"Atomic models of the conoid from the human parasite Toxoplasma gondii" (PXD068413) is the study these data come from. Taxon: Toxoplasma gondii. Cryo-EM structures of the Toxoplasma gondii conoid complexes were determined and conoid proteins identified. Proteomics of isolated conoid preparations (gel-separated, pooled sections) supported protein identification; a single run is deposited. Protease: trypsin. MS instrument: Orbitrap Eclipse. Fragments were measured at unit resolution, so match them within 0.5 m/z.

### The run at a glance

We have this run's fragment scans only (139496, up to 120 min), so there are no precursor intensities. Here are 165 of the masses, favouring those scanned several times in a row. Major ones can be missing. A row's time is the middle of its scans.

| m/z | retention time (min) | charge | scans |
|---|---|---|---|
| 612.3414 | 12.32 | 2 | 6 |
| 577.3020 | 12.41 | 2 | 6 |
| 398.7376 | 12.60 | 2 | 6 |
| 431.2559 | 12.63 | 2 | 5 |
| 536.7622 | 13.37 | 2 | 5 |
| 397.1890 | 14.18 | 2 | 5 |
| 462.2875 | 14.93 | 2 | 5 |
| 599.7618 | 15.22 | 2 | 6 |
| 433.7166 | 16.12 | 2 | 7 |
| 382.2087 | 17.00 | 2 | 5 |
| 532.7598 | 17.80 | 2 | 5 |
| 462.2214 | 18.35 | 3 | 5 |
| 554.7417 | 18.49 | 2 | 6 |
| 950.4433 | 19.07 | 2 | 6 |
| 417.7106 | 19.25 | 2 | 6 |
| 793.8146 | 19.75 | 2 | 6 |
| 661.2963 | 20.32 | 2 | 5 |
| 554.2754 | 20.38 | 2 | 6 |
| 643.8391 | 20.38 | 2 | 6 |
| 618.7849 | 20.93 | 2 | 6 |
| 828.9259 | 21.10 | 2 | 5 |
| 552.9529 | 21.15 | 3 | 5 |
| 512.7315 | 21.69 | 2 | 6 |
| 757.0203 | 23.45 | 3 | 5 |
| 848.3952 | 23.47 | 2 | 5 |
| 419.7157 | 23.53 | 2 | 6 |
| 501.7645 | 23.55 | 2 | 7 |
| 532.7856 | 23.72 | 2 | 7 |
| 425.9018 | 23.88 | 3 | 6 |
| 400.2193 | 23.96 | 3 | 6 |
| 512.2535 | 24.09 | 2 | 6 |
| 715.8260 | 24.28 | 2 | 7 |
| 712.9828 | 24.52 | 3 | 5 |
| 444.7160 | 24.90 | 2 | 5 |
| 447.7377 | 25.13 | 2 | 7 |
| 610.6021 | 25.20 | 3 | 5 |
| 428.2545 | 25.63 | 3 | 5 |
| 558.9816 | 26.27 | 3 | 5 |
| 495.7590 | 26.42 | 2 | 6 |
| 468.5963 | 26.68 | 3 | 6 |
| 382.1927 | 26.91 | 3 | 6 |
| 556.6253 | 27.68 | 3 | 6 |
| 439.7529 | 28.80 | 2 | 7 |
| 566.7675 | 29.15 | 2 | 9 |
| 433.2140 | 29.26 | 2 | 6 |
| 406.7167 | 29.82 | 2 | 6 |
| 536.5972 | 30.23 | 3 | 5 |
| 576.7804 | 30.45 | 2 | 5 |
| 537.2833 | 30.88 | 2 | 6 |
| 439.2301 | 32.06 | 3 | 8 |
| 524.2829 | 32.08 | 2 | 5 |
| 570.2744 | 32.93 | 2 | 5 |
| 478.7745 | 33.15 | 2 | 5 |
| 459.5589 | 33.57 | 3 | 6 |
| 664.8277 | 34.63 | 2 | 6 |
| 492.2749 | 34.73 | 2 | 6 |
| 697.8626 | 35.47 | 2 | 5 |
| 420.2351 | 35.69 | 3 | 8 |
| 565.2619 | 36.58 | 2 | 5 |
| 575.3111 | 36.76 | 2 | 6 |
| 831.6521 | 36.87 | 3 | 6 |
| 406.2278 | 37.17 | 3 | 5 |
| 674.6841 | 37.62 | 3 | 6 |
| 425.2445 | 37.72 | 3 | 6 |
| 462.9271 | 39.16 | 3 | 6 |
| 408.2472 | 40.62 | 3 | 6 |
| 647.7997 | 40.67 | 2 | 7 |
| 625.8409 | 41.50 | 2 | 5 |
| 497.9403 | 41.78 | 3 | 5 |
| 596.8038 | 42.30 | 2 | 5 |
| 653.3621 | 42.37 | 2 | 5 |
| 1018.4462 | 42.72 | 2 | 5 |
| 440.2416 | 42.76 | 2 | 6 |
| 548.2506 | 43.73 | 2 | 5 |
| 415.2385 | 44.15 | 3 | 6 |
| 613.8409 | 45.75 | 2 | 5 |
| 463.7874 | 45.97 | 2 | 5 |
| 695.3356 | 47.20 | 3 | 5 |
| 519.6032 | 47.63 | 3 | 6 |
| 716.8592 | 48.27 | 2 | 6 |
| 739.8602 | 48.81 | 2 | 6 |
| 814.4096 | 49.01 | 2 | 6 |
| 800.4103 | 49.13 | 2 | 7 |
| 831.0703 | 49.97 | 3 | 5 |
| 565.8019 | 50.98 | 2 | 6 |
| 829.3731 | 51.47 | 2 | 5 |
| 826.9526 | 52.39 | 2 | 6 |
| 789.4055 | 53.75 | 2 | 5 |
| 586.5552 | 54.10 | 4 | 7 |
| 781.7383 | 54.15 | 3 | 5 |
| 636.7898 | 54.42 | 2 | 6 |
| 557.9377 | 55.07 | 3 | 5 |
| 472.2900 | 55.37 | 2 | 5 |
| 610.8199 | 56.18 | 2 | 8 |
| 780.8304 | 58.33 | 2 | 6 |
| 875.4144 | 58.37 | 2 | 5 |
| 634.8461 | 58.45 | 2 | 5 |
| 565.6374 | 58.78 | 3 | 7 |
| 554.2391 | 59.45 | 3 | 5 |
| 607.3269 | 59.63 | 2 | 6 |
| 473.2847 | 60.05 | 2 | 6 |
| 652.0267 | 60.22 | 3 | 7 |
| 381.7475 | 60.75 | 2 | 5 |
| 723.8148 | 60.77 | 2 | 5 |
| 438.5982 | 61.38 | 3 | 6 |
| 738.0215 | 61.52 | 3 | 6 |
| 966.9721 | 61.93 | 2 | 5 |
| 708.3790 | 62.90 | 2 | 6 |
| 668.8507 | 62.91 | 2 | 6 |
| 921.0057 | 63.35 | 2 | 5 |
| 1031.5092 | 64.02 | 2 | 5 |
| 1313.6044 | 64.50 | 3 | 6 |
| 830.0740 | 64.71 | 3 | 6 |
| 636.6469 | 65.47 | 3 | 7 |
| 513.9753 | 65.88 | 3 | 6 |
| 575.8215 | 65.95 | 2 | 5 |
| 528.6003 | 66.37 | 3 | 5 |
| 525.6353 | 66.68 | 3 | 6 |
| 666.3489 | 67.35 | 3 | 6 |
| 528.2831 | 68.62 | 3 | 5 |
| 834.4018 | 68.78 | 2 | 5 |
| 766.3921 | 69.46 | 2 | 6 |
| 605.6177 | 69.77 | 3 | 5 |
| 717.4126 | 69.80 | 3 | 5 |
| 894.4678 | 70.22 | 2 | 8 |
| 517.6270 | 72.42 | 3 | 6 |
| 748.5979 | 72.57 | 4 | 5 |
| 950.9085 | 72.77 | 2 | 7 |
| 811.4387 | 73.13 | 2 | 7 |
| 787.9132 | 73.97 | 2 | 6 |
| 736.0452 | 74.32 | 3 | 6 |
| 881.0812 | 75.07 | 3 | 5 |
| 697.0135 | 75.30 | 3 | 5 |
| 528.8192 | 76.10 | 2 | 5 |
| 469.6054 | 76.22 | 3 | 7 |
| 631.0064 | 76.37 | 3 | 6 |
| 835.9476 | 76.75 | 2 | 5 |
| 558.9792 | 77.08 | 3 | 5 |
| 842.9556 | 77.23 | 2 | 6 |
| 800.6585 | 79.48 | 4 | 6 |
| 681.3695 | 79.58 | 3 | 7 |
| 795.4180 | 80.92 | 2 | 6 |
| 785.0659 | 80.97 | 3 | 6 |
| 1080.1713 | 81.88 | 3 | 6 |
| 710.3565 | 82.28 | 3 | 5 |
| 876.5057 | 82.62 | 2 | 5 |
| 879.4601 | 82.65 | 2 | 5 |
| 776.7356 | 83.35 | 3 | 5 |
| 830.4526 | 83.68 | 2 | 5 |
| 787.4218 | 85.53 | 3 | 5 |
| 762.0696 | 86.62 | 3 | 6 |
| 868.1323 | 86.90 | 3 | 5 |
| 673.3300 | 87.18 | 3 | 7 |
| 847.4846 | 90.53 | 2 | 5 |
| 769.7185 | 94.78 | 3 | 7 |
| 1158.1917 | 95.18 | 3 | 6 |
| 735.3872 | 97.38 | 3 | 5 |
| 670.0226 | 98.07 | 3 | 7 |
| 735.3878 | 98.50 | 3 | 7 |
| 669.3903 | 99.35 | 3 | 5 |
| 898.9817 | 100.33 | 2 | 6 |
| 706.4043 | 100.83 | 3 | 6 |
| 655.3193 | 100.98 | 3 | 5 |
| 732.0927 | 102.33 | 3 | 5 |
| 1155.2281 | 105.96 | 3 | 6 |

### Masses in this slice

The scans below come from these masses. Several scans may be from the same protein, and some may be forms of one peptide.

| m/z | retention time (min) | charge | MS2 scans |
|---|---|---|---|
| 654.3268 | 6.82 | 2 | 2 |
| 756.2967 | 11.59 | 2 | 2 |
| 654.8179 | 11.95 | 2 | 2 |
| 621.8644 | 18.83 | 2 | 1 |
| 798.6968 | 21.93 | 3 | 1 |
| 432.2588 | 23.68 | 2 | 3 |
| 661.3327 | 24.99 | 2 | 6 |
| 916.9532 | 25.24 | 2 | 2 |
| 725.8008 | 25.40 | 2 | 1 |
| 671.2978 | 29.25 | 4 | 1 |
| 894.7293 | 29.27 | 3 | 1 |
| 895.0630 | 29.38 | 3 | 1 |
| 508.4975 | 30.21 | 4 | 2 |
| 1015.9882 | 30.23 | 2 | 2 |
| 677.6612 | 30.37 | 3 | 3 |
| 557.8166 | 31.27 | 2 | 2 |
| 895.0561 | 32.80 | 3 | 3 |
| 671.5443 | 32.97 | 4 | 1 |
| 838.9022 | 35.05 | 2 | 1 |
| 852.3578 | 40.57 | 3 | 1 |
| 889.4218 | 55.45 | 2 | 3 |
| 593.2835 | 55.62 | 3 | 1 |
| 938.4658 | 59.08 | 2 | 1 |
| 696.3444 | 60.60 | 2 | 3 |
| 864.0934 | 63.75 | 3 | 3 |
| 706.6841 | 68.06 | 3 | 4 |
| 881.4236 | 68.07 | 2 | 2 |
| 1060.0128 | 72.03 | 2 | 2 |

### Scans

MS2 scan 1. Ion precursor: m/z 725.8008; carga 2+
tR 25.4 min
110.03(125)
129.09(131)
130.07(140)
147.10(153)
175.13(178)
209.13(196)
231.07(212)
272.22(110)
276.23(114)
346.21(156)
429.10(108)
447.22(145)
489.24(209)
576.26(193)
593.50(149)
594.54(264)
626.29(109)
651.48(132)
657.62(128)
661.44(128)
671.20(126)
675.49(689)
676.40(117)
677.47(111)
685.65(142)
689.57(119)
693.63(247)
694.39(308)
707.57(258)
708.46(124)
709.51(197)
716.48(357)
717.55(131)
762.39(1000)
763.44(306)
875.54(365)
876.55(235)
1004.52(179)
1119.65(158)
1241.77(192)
Peptide: DDTDELSGEANER
Probability correct: 0.99
Not ruled out: n/a
Fragment matches: y1 175.13, y4 489.24, y6 675.49, y7 762.39, y8 875.54, y9 1004.52, y10 1119.65, b2 231.07, b4 447.22, b5 576.26, b6 689.57, b4-18 429.10, b6-18 671.20, prec-18(2+) 716.48, y6 13C 676.40, y7 13C 763.44, y8 13C 876.55

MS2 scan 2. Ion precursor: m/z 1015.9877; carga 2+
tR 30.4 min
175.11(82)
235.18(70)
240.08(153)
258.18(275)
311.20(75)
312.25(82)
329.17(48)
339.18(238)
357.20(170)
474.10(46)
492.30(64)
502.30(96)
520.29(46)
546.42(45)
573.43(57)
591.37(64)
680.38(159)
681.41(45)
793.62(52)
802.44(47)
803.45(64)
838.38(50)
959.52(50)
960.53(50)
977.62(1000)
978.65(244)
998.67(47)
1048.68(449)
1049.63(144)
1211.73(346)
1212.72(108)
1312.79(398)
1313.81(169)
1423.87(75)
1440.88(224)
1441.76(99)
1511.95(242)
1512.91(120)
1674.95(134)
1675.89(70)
Peptide: EQVYAQTYAPSLGSSHHR
Probability correct: 0.99
Not ruled out: n/a
Fragment matches: y1 175.11, y2 312.25, y6 680.38, y7 793.62, y9 977.62, y10 1048.68, y11 1211.73, y12 1312.79, y13 1440.88, y14 1511.95, y15 1674.95, y15(2+) 838.38, b2 258.18, b3 357.20, b4 520.29, b5 591.37, y9-18 959.52, y9-17 960.53, y13-17 1423.87, b2-18 240.08, b3-18 339.18, b4-18 502.30, b5-18 573.43, b7-18 802.44, b7-17 803.45, a3 329.17, a4 492.30, y6 13C 681.41, y9 13C 978.65, y10 13C 1049.63, y11 13C 1212.72, y12 13C 1313.81, y13 13C 1441.76, y14 13C 1512.91, y15 13C 1675.89

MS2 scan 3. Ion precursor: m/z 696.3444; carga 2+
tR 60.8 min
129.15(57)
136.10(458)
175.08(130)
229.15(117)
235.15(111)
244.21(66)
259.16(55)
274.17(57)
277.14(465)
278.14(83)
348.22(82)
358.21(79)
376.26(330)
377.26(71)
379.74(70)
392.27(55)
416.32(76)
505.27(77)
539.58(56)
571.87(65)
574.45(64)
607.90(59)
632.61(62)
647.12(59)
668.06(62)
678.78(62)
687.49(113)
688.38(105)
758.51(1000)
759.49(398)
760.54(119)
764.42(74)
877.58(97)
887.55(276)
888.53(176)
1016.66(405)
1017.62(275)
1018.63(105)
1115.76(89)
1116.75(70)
Peptide: [Acetyl]-AYVEEPSSALQR
Probability correct: 0.99
Not ruled out: n/a
Fragment matches: y1 175.08, y3 416.32, y5 574.45, y7 758.51, y7(2+) 379.74, y8 887.55, y9 1016.66, y10 1115.76, b2 277.14, b3 376.26, b4 505.27, b2-18 259.16, b3-18 358.21, a3 348.22, prec-18(2+) 687.49, imm Y 136.10, b3 13C 377.26, y7 13C 759.49, y8 13C 888.53, y9 13C 1017.62, y10 13C 1116.75

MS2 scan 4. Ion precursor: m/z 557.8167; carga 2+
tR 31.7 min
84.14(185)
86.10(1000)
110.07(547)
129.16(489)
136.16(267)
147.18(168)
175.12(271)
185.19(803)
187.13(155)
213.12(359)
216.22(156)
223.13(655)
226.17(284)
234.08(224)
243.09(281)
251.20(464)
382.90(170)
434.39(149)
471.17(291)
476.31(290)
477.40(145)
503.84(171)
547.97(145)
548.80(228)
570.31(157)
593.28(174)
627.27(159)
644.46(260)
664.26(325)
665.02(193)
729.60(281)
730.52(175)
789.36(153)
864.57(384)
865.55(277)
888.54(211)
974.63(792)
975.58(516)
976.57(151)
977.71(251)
Peptide: HIGYPLTVSK
Probability correct: 0.99
Not ruled out: n/a
Fragment matches: y1 147.18, y2 234.08, y4 434.39, y6 644.46, y8 864.57, y9 977.71, b2 251.20, b4 471.17, y1-18 129.16, y2-18 216.22, a2 223.13, prec-18(2+) 548.80, imm L/I 86.10, imm Y 136.16

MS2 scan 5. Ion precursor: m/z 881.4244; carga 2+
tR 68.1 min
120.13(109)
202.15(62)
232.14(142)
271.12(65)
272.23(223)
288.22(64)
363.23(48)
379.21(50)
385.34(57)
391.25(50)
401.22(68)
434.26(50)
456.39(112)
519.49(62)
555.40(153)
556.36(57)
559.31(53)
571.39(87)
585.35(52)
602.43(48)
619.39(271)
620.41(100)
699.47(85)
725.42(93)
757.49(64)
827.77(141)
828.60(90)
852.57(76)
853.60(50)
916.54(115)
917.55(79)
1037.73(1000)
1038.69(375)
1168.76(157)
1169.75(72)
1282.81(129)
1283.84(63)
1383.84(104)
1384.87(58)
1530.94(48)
Peptide: AC[Carbamidomethyl]FTNMPLQQDALPR
Probability correct: 0.99
Not ruled out: n/a
Fragment matches: y2 272.23, y3 385.34, y4 456.39, y5 571.39, y6 699.47, y9 1037.73, y9(2+) 519.49, y10 1168.76, y11 1282.81, y12 1383.84, y13 1530.94, b2 232.14, b3 379.21, b6 725.42, imm F 120.13, y9 13C 1038.69, y10 13C 1169.75, y11 13C 1283.84, y12 13C 1384.87

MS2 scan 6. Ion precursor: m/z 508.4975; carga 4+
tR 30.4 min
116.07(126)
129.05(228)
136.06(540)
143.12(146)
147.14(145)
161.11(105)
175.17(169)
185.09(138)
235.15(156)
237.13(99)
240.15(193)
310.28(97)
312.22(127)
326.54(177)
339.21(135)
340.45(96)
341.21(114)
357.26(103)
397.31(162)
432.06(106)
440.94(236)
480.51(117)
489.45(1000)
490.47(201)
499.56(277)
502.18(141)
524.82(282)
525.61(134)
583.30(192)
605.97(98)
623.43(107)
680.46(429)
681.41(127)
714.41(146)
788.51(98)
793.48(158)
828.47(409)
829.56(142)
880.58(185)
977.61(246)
Same neutral mass as scan 2, in a different charge state and at about the same time. Shared peaks include that scan's b3, y1, y6, y7 and y9.
Peptide: EQVYAQTYAPSLGSSHHR
Probability correct: 0.99
Not ruled out: n/a
Fragment matches: y1 175.17, y5 623.43, y6 680.46, y7 793.48, y7(2+) 397.31, y8 880.58, y8(2+) 440.94, y9 977.61, y9(2+) 489.45, y10(2+) 524.82, b3 357.26, y9-18(2+) 480.51, b2-18 240.15, b3-18 339.21, y2 or y5(2+) 312.22, imm Y 136.06, y6 13C 681.41

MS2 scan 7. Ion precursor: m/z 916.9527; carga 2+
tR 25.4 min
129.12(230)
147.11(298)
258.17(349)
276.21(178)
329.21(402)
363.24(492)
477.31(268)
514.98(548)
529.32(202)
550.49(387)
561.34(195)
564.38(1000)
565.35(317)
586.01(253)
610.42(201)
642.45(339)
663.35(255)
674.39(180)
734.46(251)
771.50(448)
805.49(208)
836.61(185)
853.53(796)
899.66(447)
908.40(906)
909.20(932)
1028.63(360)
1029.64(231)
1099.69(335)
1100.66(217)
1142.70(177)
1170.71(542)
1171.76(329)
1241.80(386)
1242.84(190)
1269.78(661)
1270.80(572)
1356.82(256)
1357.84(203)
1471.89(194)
Peptide: RGDVTIEQEAAVSNSEK
Probability correct: 0.99
Not ruled out: n/a
Fragment matches: y1 147.11, y2 276.21, y3 363.24, y4 477.31, y5 564.38, y6 663.35, y7 734.46, y8 805.49, b3 329.21, b5 529.32, b6 642.45, b7 771.50, b8 899.66, b9 1028.63, b9(2+) 514.98, b10 1099.69, b10(2+) 550.49, b11 1170.71, b11(2+) 586.01, b12 1269.78, b13 1356.82, a11 1142.70, a1 or y1-18 129.12, prec-18(2+) 908.40, y5 13C 565.35, b9 13C 1029.64, b10 13C 1100.66, b11 13C 1171.76, b12 13C 1270.80, b13 13C 1357.84

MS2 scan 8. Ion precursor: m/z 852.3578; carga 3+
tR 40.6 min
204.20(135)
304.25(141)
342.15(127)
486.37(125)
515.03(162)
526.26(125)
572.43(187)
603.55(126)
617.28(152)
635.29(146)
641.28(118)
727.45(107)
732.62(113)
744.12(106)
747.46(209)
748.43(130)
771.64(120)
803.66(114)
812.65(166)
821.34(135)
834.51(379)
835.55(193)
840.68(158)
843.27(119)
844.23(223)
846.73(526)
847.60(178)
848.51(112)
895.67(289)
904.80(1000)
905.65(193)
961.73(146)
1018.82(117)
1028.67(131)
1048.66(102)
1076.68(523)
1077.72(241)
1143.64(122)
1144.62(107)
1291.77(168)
Peptide: EDDC[Carbamidomethyl]DLPSHTELN[Deamidated]GHSGSLGEER
Probability correct: 0.98
Not ruled out: n/a
Fragment matches: y2 304.25, y7 747.46, y8 834.51, y9(2+) 486.37, y10 1028.67, y10(2+) 515.03, y11 1143.64, y11(2+) 572.43, y14(2+) 744.12, y15(2+) 812.65, y19(2+) 1018.82, b5 635.29, b3-18 342.15, b5-18 617.28, y5 or y17(3+) 603.55, y18(3+) or b11-18(2+) 641.28, y15-18(2+) or y22-18(3+) 803.66, y17(2+) or b16(2+) 904.80, prec-18(3+) 846.73, y8 13C 835.55, y11 13C 1144.62

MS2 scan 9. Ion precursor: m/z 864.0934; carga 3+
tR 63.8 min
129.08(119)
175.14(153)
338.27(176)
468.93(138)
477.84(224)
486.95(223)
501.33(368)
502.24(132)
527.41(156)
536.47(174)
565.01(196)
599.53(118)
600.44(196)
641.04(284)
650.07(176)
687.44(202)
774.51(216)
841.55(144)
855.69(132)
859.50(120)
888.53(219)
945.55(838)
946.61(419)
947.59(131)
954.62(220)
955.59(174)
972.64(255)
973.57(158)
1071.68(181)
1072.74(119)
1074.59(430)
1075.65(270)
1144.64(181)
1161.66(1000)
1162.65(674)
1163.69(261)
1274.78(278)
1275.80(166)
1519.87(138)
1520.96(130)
Peptide: EQSKVEASLVGSTLSEGNSSVYYR
Probability correct: 0.99
Not ruled out: n/a
Fragment matches: y1 175.14, y2 338.27, y3 501.33, y4 600.44, y5 687.44, y6 774.51, y7 888.53, y8 945.55, y9 1074.59, y10 1161.66, y11 1274.78, y14 1519.87, b8 859.50, b9 972.64, b9(2+) 486.95, b10 1071.68, b10(2+) 536.47, b11(2+) 565.01, y10-17 1144.64, b8-18 841.55, b9-18 954.62, b12-18(2+) 599.53, b13-18(2+) 650.07, y3 13C 502.24, y8 13C 946.61, b9 13C 973.57, b10 13C 1072.74, y9 13C 1075.65, y10 13C 1162.65, y11 13C 1275.80, y14 13C 1520.96

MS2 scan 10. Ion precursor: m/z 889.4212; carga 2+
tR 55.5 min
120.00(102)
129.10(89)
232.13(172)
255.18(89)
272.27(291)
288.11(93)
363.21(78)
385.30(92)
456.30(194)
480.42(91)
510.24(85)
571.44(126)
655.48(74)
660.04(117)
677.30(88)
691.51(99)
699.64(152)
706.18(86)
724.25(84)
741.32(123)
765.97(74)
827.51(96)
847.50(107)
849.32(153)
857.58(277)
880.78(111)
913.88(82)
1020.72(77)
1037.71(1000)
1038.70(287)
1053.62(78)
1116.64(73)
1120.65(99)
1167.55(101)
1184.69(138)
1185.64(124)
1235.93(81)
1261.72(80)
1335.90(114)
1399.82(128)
Relative to scan 5, this peptide measures about 15.99 Da heavier. The peaks in common include that scan's b2, y2, y3, y4, y5 and y9. Moved by the same mass: that scan's b6 to 741.32, y10 to 1184.69, y12 to 1399.82.
Peptide: AC[Carbamidomethyl]FTNM[Oxidation]PLQQDALPR
Probability correct: 0.99
Not ruled out: n/a
Fragment matches: y2 272.27, y3 385.30, y4 456.30, y5 571.44, y7 827.51, y9 1037.71, y10 1184.69, y12 1399.82, b2 232.13, b4 480.42, b6 741.32, y2-17 255.18, y9-17 1020.72, y12-18(2+) 691.51, b6-17 724.25, prec-18(2+) 880.78, y9 13C 1038.70, y10 13C 1185.64

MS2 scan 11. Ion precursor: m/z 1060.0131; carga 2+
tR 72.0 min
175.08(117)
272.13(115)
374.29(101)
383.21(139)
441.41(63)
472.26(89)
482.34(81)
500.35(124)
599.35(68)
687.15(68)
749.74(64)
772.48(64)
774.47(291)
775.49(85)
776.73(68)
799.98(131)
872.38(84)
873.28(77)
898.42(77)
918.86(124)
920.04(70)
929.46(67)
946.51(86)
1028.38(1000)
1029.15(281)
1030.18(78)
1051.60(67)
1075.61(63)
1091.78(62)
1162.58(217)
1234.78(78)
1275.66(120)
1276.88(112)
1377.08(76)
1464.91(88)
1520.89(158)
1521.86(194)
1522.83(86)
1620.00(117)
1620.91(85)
Peptide: VEASLVGSTLSEGN[Deamidated]SSVYYR
Probability correct: 0.95
Not ruled out: n/a
Fragment matches: y1 175.08, y6 774.47, y8 946.51, y9 1075.61, y10 1162.58, y11 1275.66, y14 1520.89, y15 1620.00, b5 500.35, b6 599.35, y7-17 872.38, y8-17 929.46, b5-18 482.34, a3 272.13, a5 472.26, y6 13C 775.49, y15 13C 1620.91

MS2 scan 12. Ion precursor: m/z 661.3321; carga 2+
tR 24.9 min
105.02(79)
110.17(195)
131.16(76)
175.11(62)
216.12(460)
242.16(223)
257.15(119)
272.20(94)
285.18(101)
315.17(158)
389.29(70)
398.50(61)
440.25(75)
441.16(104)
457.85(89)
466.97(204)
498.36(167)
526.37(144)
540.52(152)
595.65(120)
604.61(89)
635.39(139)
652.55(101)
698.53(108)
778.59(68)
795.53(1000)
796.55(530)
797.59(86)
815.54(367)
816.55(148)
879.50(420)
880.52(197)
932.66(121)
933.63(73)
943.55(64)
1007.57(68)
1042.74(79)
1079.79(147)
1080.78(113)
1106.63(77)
Peptide: SQVQPM[Oxidation]PYTVR
Probability correct: 0.99
Not ruled out: n/a
Fragment matches: y1 175.11, y5 635.39, y7 879.50, y7(2+) 440.25, y8 1007.57, y9 1106.63, b2 216.12, b3 315.17, y2-17 257.15, prec-18(2+) 652.55, y7 13C 880.52

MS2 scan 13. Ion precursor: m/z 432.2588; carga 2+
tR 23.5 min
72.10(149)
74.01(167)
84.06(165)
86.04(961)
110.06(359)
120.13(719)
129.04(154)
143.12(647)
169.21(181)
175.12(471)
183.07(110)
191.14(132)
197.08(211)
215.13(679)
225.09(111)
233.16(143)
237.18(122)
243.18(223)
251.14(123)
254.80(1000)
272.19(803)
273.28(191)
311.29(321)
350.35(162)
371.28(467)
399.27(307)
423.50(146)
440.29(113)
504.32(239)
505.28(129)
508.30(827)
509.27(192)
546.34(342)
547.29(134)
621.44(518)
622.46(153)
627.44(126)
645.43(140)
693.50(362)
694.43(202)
Peptide: EIIHVPR
Probability correct: 0.99
Not ruled out: n/a
Fragment matches: y1 175.12, y2 272.19, y3 371.28, y4 508.30, y4(2+) 254.80, y5 621.44, y5(2+) 311.29, b2 243.18, b2-18 225.09, a2 215.13, prec-18(2+) 423.50, imm V 72.10, imm L/I 86.04, imm H 110.06, y4 13C 509.27, y5 13C 622.46

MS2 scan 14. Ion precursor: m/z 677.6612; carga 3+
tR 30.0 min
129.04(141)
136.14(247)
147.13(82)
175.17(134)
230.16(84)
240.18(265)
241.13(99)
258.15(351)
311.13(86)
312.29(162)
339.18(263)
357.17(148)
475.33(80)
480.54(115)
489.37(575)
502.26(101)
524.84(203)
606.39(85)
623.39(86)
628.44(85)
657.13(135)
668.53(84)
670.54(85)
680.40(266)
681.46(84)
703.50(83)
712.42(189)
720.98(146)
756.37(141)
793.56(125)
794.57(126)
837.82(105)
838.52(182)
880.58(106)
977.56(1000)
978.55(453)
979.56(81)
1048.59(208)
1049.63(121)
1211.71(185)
The same neutral mass as scan 6, in a different charge state and at about the same time. The peaks in common include scan 6's y1, y5, y6, y7, y8, y9, y9(2+) and y10(2+).
Peptide: EQVYAQTYAPSLGSSHHR
Probability correct: 0.99
Not ruled out: n/a
Fragment matches: y1 175.17, y2 312.29, y5 623.39, y6 680.40, y7 793.56, y8 880.58, y9 977.56, y9(2+) 489.37, y10 1048.59, y10(2+) 524.84, y11 1211.71, y12(2+) 657.13, y13(2+) 720.98, y14(2+) 756.37, y15(2+) 837.82, b2 258.15, b3 357.17, b2-18 240.18, b3-18 339.18, b4-18 502.26, a2 230.16, y11(2+) or y5-17 606.39, imm Y 136.14, y6 13C 681.46, y9 13C 978.55, y10 13C 1049.63

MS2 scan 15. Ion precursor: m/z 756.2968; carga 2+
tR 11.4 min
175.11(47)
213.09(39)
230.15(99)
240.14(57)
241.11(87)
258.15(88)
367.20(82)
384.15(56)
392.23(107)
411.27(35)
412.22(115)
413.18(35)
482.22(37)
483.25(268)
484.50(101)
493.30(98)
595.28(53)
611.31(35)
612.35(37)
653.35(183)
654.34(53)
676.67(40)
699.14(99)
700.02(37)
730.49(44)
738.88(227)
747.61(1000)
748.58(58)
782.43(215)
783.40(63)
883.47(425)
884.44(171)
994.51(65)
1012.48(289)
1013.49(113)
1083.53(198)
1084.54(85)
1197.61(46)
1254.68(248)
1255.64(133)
Peptide: QEGNAETEC[Carbamidomethyl]TGC[Carbamidomethyl]R
Probability correct: 0.99
Not ruled out: n/a
Fragment matches: y1 175.11, y3 392.23, y4 493.30, y5 653.35, y6 782.43, y7 883.47, y8 1012.48, y9 1083.53, y10 1197.61, y11 1254.68, b2 258.15, b7 730.49, y8-18 994.51, b2-18 240.14, b2-17 241.11, b4-18 411.27, b4-17 412.22, b5-18 482.22, b5-17 483.25, b6-18 611.31, b6-17 612.35, a2 230.15, prec-18(2+) 747.61, b4-17 13C 413.18, y5 13C 654.34, y6 13C 783.40, y7 13C 884.44, y8 13C 1013.49, y9 13C 1084.54, y11 13C 1255.64

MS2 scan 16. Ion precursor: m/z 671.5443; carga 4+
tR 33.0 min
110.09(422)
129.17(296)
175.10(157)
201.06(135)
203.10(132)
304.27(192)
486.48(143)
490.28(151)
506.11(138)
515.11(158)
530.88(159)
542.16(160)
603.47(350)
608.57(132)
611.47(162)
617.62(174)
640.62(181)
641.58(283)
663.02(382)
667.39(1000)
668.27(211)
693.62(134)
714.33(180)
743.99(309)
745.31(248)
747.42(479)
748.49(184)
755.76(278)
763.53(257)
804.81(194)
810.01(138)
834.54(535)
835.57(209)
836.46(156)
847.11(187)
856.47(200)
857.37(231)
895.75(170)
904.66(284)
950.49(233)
Compared with scan 8, this peptide measures about 128.10 Da heavier. The peaks in common include that scan's y2, y7, y8, y9(2+), y10(2+) and y14(2+).
Peptide: KEDDC[Carbamidomethyl]DLPSHTELN[Deamidated]GHSGSLGEER
Probability correct: 0.85
Not ruled out: n/a
Fragment matches: y1 175.10, y2 304.27, y4 490.28, y5 603.47, y7 747.42, y8 834.54, y9(2+) 486.48, y10(2+) 515.11, y13(2+) 693.62, y14(2+) 743.99, y15(3+) 542.16, y17(2+) 904.66, b9(2+) 530.88, b12(2+) 714.33, b16(3+) 617.62, b6-18 or b21-18(3+) 745.31, prec-18(4+) 667.39, imm H 110.09, y7 13C 748.49, y8 13C 835.57

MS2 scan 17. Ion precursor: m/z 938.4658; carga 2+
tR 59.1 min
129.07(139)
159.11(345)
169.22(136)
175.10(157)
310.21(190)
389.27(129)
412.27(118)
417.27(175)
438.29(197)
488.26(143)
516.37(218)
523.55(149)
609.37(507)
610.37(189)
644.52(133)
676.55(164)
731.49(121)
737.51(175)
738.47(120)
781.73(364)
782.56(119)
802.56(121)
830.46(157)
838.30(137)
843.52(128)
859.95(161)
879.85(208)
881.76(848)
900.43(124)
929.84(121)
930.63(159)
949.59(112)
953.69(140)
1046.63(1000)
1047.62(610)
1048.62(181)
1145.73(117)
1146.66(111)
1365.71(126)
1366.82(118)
Peptide: GAWPVGYVPPKDPSDYK
Probability correct: 0.99
Not ruled out: n/a
Fragment matches: y2 310.21, y5 609.37, y8 949.59, y9 1046.63, y10 1145.73, y12 1365.71, y14(2+) 781.73, b2 129.07, b4 412.27, b7 731.49, b8 830.46, imm W 159.11, y5 13C 610.37, y9 13C 1047.62, y12 13C 1366.82

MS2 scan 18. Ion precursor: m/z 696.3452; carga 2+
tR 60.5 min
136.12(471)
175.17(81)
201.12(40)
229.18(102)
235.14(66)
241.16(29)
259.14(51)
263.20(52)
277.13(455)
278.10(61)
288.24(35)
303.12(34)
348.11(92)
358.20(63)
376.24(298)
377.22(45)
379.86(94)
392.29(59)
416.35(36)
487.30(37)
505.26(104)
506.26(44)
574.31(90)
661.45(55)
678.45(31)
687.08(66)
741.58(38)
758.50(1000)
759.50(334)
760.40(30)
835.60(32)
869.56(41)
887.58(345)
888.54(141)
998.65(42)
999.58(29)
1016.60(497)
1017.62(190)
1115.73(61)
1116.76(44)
Same precursor as scan 3 and at about the same time. Shared peaks include scan 3's y1, y3, y5, y7, y7(2+), y8, y9 and y10.
Peptide: [Acetyl]-AYVEEPSSALQR
Probability correct: 0.99
Not ruled out: n/a
Fragment matches: y1 175.17, y2 303.12, y3 416.35, y5 574.31, y6 661.45, y7 758.50, y7(2+) 379.86, y8 887.58, y9 1016.60, y10 1115.73, b2 277.13, b3 376.24, b4 505.26, y7-17 741.58, y8-18 869.56, y9-18 998.65, b2-18 259.14, b3-18 358.20, a3 348.11, imm Y 136.12, b3 13C 377.22, b4 13C 506.26, y7 13C 759.50, y8 13C 888.54, y9 13C 1017.62, y10 13C 1116.76

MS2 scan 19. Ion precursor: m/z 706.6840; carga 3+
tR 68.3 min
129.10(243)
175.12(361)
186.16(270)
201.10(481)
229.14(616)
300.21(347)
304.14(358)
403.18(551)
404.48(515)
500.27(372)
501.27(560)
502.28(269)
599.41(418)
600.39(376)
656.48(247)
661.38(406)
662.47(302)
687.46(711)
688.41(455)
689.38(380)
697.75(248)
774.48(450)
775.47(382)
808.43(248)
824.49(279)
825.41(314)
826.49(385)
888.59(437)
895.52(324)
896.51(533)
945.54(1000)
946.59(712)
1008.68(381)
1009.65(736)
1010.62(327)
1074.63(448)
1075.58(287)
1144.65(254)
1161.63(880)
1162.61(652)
Relative to scan 11, the neutral mass is about 0.98 Da lighter. Recurring here: scan 11's b5, b6, y1 and y6.
Peptide: VEASLVGSTLSEGNSSVYYR
Probability correct: 0.99
Not ruled out: n/a
Fragment matches: y1 175.12, y3 501.27, y4 600.39, y5 687.46, y6 774.48, y7 888.59, y8 945.54, y9 1074.63, y10 1161.63, b2 229.14, b3 300.21, b5 500.27, b6 599.41, b7 656.48, y10-17 1144.65, b9-18 826.49, a2 201.10, y8 13C 946.59, y9 13C 1075.58, y10 13C 1162.61

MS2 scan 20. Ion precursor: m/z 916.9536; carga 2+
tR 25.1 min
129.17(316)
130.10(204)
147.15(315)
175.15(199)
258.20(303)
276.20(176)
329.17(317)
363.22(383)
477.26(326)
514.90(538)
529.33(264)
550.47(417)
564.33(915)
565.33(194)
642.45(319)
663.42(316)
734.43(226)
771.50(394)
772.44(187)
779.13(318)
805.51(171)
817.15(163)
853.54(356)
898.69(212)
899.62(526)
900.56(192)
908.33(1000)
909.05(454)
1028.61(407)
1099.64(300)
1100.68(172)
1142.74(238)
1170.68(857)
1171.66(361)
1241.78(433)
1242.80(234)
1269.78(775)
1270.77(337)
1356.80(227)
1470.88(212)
The same precursor as scan 7 and at about the same time. The peaks in common include scan 7's y1, y2, y3, y4, y5, y6, y7 and y8.
Peptide: RGDVTIEQEAAVSNSEK
Probability correct: 0.99
Not ruled out: n/a
Fragment matches: y1 147.15, y2 276.20, y3 363.22, y4 477.26, y5 564.33, y6 663.42, y7 734.43, y8 805.51, b3 329.17, b5 529.33, b6 642.45, b7 771.50, b8 899.62, b9 1028.61, b9(2+) 514.90, b10 1099.64, b10(2+) 550.47, b11 1170.68, b12 1269.78, b13 1356.80, b14 1470.88, y2-18 258.20, a1 129.17, a11 1142.74, prec-18(2+) 908.33, y5 13C 565.33, b7 13C 772.44, b8 13C 900.56, b10 13C 1100.68, b11 13C 1171.66, b12 13C 1270.77

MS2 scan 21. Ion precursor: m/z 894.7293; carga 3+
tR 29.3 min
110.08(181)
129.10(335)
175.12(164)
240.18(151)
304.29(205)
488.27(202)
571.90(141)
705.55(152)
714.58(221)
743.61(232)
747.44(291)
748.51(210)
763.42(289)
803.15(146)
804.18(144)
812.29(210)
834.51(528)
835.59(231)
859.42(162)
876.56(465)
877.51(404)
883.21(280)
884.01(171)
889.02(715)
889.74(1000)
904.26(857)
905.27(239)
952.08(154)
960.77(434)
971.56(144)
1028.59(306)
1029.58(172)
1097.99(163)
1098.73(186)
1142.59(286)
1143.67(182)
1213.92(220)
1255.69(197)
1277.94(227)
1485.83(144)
Relative to scan 16, the neutral mass is about 0.98 Da lighter. The peaks in common include that scan's b12(2+), y1, y2, y7, y8, y14(2+) and y17(2+).
Peptide: KEDDC[Carbamidomethyl]DLPSHTELNGHSGSLGEER
Probability correct: 0.99
Not ruled out: n/a
Fragment matches: y1 175.12, y2 304.29, y7 747.44, y8 834.51, y9 971.56, y10 1028.59, y11 1142.59, y11(2+) 571.90, y12 1255.69, y14 1485.83, y14(2+) 743.61, y15(2+) 812.29, y17(2+) 904.26, y18(2+) 960.77, y20(2+) 1097.99, y23(2+) 1277.94, b4 488.27, b6 763.42, b7 876.56, b12(2+) 714.58, b2-18 240.18, b7-17 859.42, b12-18(2+) 705.55, y15-18(2+) or y22-18(3+) 803.15, prec-18(3+) 889.02, imm H 110.08, y8 13C 835.59, y10 13C 1029.58, y11 13C 1143.67

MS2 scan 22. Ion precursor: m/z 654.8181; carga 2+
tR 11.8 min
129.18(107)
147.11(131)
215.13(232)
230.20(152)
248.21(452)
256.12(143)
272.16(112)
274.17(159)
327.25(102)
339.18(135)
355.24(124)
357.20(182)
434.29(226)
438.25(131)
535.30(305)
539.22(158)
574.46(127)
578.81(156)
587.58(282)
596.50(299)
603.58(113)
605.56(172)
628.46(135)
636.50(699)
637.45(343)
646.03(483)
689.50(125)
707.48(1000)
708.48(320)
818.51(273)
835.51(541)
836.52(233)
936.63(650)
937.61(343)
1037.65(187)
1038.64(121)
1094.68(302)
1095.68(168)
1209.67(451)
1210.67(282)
Peptide: VN[Deamidated]GTTQATTGETK
Probability correct: 0.99
Not ruled out: n/a
Fragment matches: y1 147.11, y2 248.21, y4 434.29, y5 535.30, y6 636.50, y7 707.48, y8 835.51, y9 936.63, y10 1037.65, y11 1094.68, y12 1209.67, y12(2+) 605.56, b2 215.13, b3 272.16, y1-18 129.18, y2-18 230.20, y7-18 689.50, y8-17 818.51, y12-18(2+) 596.50, b4-18 355.24, prec-18(2+) 646.03, y6 13C 637.45, y7 13C 708.48, y8 13C 836.52, y9 13C 937.61, y10 13C 1038.64, y11 13C 1095.68, y12 13C 1210.67

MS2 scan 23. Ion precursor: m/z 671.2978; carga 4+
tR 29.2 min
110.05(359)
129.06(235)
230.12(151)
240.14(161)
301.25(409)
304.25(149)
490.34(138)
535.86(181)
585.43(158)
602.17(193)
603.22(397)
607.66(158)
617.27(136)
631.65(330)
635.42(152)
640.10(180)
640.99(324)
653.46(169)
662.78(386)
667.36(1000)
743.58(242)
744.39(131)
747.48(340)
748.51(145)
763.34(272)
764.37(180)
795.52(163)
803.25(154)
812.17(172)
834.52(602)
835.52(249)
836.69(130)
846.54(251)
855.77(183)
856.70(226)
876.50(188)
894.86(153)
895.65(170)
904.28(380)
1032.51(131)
The same neutral mass as scan 21, in a different charge state and at about the same time. The peaks in common include that scan's b6, b7, y2, y7, y8, y14(2+), y15(2+) and y17(2+).
Peptide: KEDDC[Carbamidomethyl]DLPSHTELNGHSGSLGEER
Probability correct: 0.99
Not ruled out: n/a
Fragment matches: y2 304.25, y4 490.34, y7 747.48, y8 834.52, y14(2+) 743.58, y15(2+) 812.17, y16(2+) 855.77, y17(2+) 904.28, y18(3+) 640.99, b6 763.34, b7 876.50, b15(2+) 856.70, b16(3+) 617.27, y5-18 585.43, b2-18 240.14, a9 1032.51, y17(3+) or y5 603.22, imm H 110.05, y7 13C 748.51, y8 13C 835.52

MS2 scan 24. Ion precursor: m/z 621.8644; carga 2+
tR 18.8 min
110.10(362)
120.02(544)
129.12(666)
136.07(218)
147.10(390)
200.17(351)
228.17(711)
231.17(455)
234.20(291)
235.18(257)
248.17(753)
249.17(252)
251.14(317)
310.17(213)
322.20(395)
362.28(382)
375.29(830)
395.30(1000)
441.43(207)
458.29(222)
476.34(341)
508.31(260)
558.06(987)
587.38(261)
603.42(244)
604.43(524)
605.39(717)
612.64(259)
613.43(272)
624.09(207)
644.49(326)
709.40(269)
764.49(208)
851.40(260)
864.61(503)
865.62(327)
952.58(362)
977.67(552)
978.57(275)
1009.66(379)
Relative to scan 4, the neutral mass is about 128.10 Da heavier. The peaks in common include that scan's y1, y2, y6, y8 and y9.
Peptide: KHIGYPLTVSK
Probability correct: 0.99
Not ruled out: n/a
Fragment matches: y1 147.10, y2 234.20, y6 644.49, y8 864.61, y9 977.67, y10(2+) 558.06, b9 1009.66, y1-18 129.12, b2-18 248.17, b3-17 362.28, imm H 110.10, imm Y 136.07, y8 13C 865.62, y9 13C 978.57

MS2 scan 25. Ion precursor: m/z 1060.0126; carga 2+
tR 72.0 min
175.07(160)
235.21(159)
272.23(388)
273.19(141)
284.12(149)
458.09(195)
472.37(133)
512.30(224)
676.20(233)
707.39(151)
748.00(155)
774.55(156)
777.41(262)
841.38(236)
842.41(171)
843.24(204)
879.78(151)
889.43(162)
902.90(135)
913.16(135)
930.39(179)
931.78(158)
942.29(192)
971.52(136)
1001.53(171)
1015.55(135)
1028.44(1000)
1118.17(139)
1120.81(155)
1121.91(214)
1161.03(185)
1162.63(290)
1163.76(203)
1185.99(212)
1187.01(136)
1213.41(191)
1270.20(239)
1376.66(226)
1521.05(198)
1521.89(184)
The same precursor as scan 11 and at about the same time. Shared peaks include that scan's y1, y6 and y10.
Peptide: VEASLVGSTLSEGN[Deamidated]SSVYYR
Probability correct: 0.65
Not ruled out: n/a
Fragment matches: y1 175.07, y6 774.55, y7 889.43, y10 1162.63, y12 1376.66, y19-18(2+) 1001.53, a3 272.23, a5 472.37, y10 13C 1163.76

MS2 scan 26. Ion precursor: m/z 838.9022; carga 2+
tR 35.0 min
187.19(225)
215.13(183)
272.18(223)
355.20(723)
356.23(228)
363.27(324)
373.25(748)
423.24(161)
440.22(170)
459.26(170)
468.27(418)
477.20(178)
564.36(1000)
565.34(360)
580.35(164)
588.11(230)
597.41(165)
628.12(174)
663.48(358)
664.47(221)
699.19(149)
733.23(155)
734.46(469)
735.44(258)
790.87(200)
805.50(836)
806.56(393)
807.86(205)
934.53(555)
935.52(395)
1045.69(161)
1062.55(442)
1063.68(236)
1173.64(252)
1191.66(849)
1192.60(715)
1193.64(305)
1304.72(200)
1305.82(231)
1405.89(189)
Relative to scan 7, the neutral mass is about 156.10 Da lighter. Recurring here: scan 7's y3, y4, y5, y6, y7 and y8. Shifted by that mass: that scan's b5 to 373.25 (b4 here).
Peptide: GDVTIEQEAAVSNSEK
Probability correct: 0.99
Not ruled out: n/a
Fragment matches: y3 363.27, y4 477.20, y5 564.36, y6 663.48, y7 734.46, y8 805.50, y9 934.53, y10 1062.55, y11 1191.66, y12 1304.72, y13 1405.89, b3 272.18, b4 373.25, y4-18 459.26, y11-18 1173.64, b4-18 355.20, b6-18 597.41, b4-18 13C 356.23, y5 13C 565.34, y7 13C 735.44, y8 13C 806.56, y9 13C 935.52, y10 13C 1063.68, y11 13C 1192.60

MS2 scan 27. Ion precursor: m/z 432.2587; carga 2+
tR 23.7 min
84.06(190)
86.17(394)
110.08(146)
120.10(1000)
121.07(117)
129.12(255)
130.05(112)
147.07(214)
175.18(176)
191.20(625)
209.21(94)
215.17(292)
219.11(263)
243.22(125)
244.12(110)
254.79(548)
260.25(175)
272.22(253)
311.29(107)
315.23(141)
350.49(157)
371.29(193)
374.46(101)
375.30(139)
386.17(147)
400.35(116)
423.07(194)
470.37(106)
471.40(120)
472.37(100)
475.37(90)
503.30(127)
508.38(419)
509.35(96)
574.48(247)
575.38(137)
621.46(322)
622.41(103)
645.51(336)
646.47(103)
Same precursor as scan 13 and at about the same time. Shared peaks include that scan's b2, y1, y2, y3, y4, y4(2+), y5 and y5(2+).
Peptide: EIIHVPR
Probability correct: 0.98
Not ruled out: n/a
Fragment matches: y1 175.18, y2 272.22, y3 371.29, y4 508.38, y4(2+) 254.79, y5 621.46, y5(2+) 311.29, b2 243.22, b4-18 475.37, b5-18 574.48, a2 215.17, imm L/I 86.17, imm H 110.08, y4 13C 509.35, y5 13C 622.41

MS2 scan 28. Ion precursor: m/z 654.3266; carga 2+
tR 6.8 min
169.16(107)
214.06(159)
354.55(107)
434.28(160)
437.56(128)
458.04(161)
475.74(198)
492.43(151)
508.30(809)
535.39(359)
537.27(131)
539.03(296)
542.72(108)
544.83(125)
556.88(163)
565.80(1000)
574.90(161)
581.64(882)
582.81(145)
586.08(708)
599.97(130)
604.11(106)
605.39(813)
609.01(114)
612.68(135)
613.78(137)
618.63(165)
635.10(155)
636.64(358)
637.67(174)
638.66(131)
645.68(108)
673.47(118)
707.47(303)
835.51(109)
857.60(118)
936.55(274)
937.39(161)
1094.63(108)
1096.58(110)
Against scan 22, this peptide measures about 0.98 Da lighter. Recurring here: that scan's y4, y5, y6, y7, y8, y9 and y11.
Peptide: VNGTTQATTGETK
Probability correct: 0.99
Not ruled out: n/a
Fragment matches: y4 434.28, y5 535.39, y6 636.64, y7 707.47, y7(2+) 354.55, y8 835.51, y9 936.55, y11 1094.63, b2 214.06, y11-18(2+) 539.03, prec-18(2+) 645.68, y6 13C 637.67, y9 13C 937.39

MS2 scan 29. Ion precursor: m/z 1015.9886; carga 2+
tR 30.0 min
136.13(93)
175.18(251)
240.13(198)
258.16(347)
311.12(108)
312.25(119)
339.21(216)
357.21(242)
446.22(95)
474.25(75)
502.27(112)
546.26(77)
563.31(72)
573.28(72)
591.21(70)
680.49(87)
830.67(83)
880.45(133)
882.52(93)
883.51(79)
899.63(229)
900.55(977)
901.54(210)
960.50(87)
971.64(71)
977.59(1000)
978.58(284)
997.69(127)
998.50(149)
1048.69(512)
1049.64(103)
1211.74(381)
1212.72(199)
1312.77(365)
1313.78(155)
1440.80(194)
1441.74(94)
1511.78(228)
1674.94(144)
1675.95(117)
The same neutral mass as scan 14, at another charge and at about the same time. The peaks in common include that scan's b3, y1, y2, y6, y8, y9, y10 and y11.
Peptide: EQVYAQTYAPSLGSSHHR
Probability correct: 0.99
Not ruled out: n/a
Fragment matches: y1 175.18, y2 312.25, y6 680.49, y8 880.45, y9 977.59, y10 1048.69, y11 1211.74, y12 1312.77, y13 1440.80, y14 1511.78, y15 1674.94, b2 258.16, b3 357.21, b5 591.21, y9-17 960.50, b2-18 240.13, b3-18 339.21, b4-18 502.27, b5-18 573.28, a5 563.31, imm Y 136.13, y9 13C 978.58, y10 13C 1049.64, y11 13C 1212.72, y12 13C 1313.78, y13 13C 1441.74, y15 13C 1675.95

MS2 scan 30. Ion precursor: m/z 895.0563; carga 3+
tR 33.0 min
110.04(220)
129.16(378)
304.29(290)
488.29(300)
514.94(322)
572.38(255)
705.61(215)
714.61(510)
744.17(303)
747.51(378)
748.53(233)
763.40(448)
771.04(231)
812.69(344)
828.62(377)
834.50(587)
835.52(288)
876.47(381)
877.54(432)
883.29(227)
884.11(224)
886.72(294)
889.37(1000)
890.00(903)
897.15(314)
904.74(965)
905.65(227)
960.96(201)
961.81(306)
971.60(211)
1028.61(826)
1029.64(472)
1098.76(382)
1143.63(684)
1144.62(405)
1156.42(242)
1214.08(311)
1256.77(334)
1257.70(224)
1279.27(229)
The same neutral mass as scan 16, in a different charge state and at about the same time. Shared peaks include that scan's b12(2+), y2, y7, y8, y14(2+) and y17(2+).
Peptide: KEDDC[Carbamidomethyl]DLPSHTELN[Deamidated]GHSGSLGEER
Probability correct: 0.98
Not ruled out: n/a
Fragment matches: y2 304.29, y7 747.51, y8 834.50, y9 971.60, y10 1028.61, y11 1143.63, y11(2+) 572.38, y12 1256.77, y14(2+) 744.17, y15(2+) 812.69, y17(2+) 904.74, y18(2+) 960.96, y20(2+) 1098.76, y21(2+) 1156.42, b4 488.29, b6 763.40, b7 876.47, b12(2+) 714.61, b13(2+) 771.04, b14(2+) 828.62, b12-18(2+) 705.61, prec-18(3+) 889.37, imm H 110.04, y7 13C 748.53, y8 13C 835.52, y10 13C 1029.64, y11 13C 1144.62, y12 13C 1257.70

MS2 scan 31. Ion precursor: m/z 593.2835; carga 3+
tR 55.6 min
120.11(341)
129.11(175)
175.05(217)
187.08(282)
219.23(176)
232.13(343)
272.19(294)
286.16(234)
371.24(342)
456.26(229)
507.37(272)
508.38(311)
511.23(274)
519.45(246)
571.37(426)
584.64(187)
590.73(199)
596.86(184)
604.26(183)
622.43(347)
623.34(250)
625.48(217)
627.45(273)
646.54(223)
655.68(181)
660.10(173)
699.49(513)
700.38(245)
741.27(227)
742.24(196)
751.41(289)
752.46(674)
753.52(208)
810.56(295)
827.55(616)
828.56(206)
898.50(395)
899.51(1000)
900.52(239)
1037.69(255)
Same neutral mass as scan 10, at another charge and at about the same time. The peaks in common include scan 10's b2, b6, y2, y4, y5, y7 and y9.
Peptide: AC[Carbamidomethyl]FTNM[Oxidation]PLQQDALPR
Probability correct: 0.99
Not ruled out: n/a
Fragment matches: y1 175.05, y2 272.19, y4 456.26, y5 571.37, y5(2+) 286.16, y6 699.49, y7 827.55, y9 1037.69, y9(2+) 519.45, b2 232.13, b6 741.27, b6(2+) 371.24, b10(2+) 604.26, imm F 120.11, y7 13C 828.56

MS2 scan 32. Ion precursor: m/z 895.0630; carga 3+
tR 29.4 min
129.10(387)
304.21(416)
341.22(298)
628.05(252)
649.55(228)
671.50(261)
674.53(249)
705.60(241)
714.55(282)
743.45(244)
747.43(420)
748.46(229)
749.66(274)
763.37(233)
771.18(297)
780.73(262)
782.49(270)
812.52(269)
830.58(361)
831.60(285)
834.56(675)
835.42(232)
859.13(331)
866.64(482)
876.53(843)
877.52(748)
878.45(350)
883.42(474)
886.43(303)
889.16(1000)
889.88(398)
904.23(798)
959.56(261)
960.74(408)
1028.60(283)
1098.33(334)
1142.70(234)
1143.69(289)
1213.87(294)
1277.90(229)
Peptide: KEDDC[Carbamidomethyl]DLPSHTELNGHSGSLGEER isolated at M+1
Probability correct: 0.95
Not ruled out: n/a
Fragment matches: y2 304.21, y7 747.43, y8 834.56, y10 1028.60, y11 1142.70, y14(2+) 743.45, y17(2+) 904.23, y18(2+) 960.74, y20(2+) 1098.33, y23(2+) 1277.90, b6 763.37, b7 876.53, b12(2+) 714.55, b12-18(2+) 705.60, b17-18(2+) 959.56, prec-18(3+) 889.16, y7 13C 748.46, y8 13C 835.42

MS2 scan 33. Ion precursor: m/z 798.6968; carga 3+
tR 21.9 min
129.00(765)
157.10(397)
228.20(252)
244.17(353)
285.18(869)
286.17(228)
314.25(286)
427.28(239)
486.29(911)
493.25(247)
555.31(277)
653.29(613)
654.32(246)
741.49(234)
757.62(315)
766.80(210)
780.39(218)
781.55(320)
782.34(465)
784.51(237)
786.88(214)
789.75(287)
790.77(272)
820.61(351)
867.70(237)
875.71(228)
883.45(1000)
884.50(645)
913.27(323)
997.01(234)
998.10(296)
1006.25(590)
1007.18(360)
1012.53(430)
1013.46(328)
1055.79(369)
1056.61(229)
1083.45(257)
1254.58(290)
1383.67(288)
Relative to scan 15, this peptide measures about 882.49 Da heavier. Shared peaks include scan 15's y4, y5, y6, y8, y9 and y11.
Peptide: GVQVGSVQKQEGNAETEC[Carbamidomethyl]TGC[Carbamidomethyl]R
Probability correct: 0.99
Not ruled out: n/a
Fragment matches: y4 493.25, y5 653.29, y6 782.34, y8 1012.53, y9 1083.45, y11 1254.58, y12 1383.67, y14(2+) 820.61, y18(2+) 1006.25, y19(2+) 1055.79, b2 157.10, b3 285.18, b7(2+) 314.25, y18-18(2+) 997.01, a2 129.00, y7 or b9 883.45, y5 13C 654.32, y8 13C 1013.46

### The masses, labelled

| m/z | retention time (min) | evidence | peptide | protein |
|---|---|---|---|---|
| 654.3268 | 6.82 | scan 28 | VNGTTQATTGETK | Uncharacterized protein (S8F506) |
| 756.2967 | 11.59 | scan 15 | QEGNAETEC[Carbamidomethyl]TGC[Carbamidomethyl]R | Uncharacterized protein (S8F506) |
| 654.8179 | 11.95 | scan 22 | VN[Deamidated]GTTQATTGETK | Uncharacterized protein (S8F506) |
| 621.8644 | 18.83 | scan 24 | KHIGYPLTVSK | Uncharacterized protein (S8F506) |
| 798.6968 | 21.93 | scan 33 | GVQVGSVQKQEGNAETEC[Carbamidomethyl]TGC[Carbamidomethyl]R | Uncharacterized protein (S8F506) |
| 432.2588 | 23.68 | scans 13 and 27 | EIIHVPR | Uncharacterized protein (S8F506) |
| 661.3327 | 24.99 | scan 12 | SQVQPM[Oxidation]PYTVR | Uncharacterized protein (S8F506) |
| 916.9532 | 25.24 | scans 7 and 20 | RGDVTIEQEAAVSNSEK | Uncharacterized protein (S8F506) |
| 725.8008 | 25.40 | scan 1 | DDTDELSGEANER | Uncharacterized protein (S8F506) |
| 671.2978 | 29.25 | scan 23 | KEDDC[Carbamidomethyl]DLPSHTELNGHSGSLGEER | Uncharacterized protein (S8F506) |
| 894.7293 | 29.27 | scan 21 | KEDDC[Carbamidomethyl]DLPSHTELNGHSGSLGEER | Uncharacterized protein (S8F506) |
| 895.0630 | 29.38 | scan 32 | KEDDC[Carbamidomethyl]DLPSHTELNGHSGSLGEER isolated at M+1 | Uncharacterized protein (S8F506) |
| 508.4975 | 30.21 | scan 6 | EQVYAQTYAPSLGSSHHR | Uncharacterized protein (S8F506) |
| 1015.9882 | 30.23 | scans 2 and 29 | EQVYAQTYAPSLGSSHHR | Uncharacterized protein (S8F506) |
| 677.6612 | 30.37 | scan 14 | EQVYAQTYAPSLGSSHHR | Uncharacterized protein (S8F506) |
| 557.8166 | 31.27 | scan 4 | HIGYPLTVSK | Uncharacterized protein (S8F506) |
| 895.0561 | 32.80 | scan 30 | KEDDC[Carbamidomethyl]DLPSHTELN[Deamidated]GHSGSLGEER | Uncharacterized protein (S8F506) |
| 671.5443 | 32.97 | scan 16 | KEDDC[Carbamidomethyl]DLPSHTELN[Deamidated]GHSGSLGEER | Uncharacterized protein (S8F506) |
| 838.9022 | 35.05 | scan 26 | GDVTIEQEAAVSNSEK | Uncharacterized protein (S8F506) |
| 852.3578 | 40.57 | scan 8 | EDDC[Carbamidomethyl]DLPSHTELN[Deamidated]GHSGSLGEER | Uncharacterized protein (S8F506) |
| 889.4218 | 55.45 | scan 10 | AC[Carbamidomethyl]FTNM[Oxidation]PLQQDALPR | Uncharacterized protein (S8F506) |
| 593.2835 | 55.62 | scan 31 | AC[Carbamidomethyl]FTNM[Oxidation]PLQQDALPR | Uncharacterized protein (S8F506) |
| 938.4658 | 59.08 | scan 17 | GAWPVGYVPPKDPSDYK | Uncharacterized protein (S8F506) |
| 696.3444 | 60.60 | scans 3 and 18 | [Acetyl]-AYVEEPSSALQR | Uncharacterized protein (S8F506) |
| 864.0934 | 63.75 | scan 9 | EQSKVEASLVGSTLSEGNSSVYYR | Uncharacterized protein (S8F506) |
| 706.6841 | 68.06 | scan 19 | VEASLVGSTLSEGNSSVYYR | Uncharacterized protein (S8F506) |
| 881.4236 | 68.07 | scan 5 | AC[Carbamidomethyl]FTNMPLQQDALPR | Uncharacterized protein (S8F506) |
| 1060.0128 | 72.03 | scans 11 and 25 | VEASLVGSTLSEGN[Deamidated]SSVYYR | Uncharacterized protein (S8F506) |

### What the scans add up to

- Scans 1, 2, 3, 4, 5, 6, 7, 8, 9, 10, 11, 12, 13, 14, 15, 16, 17, 18, 19, 20, 21, 22, 23, 24, 26, 27, 28, 29, 30, 31, 32 and 33: 18 peptides of Uncharacterized protein (TGME49_272520, S8F506). These scans cover residues 2-13, 70-109, 141-151, 204-260, 265-281, 296-308 and 319-372 of its 401 residues. Scan 25 may belong here too.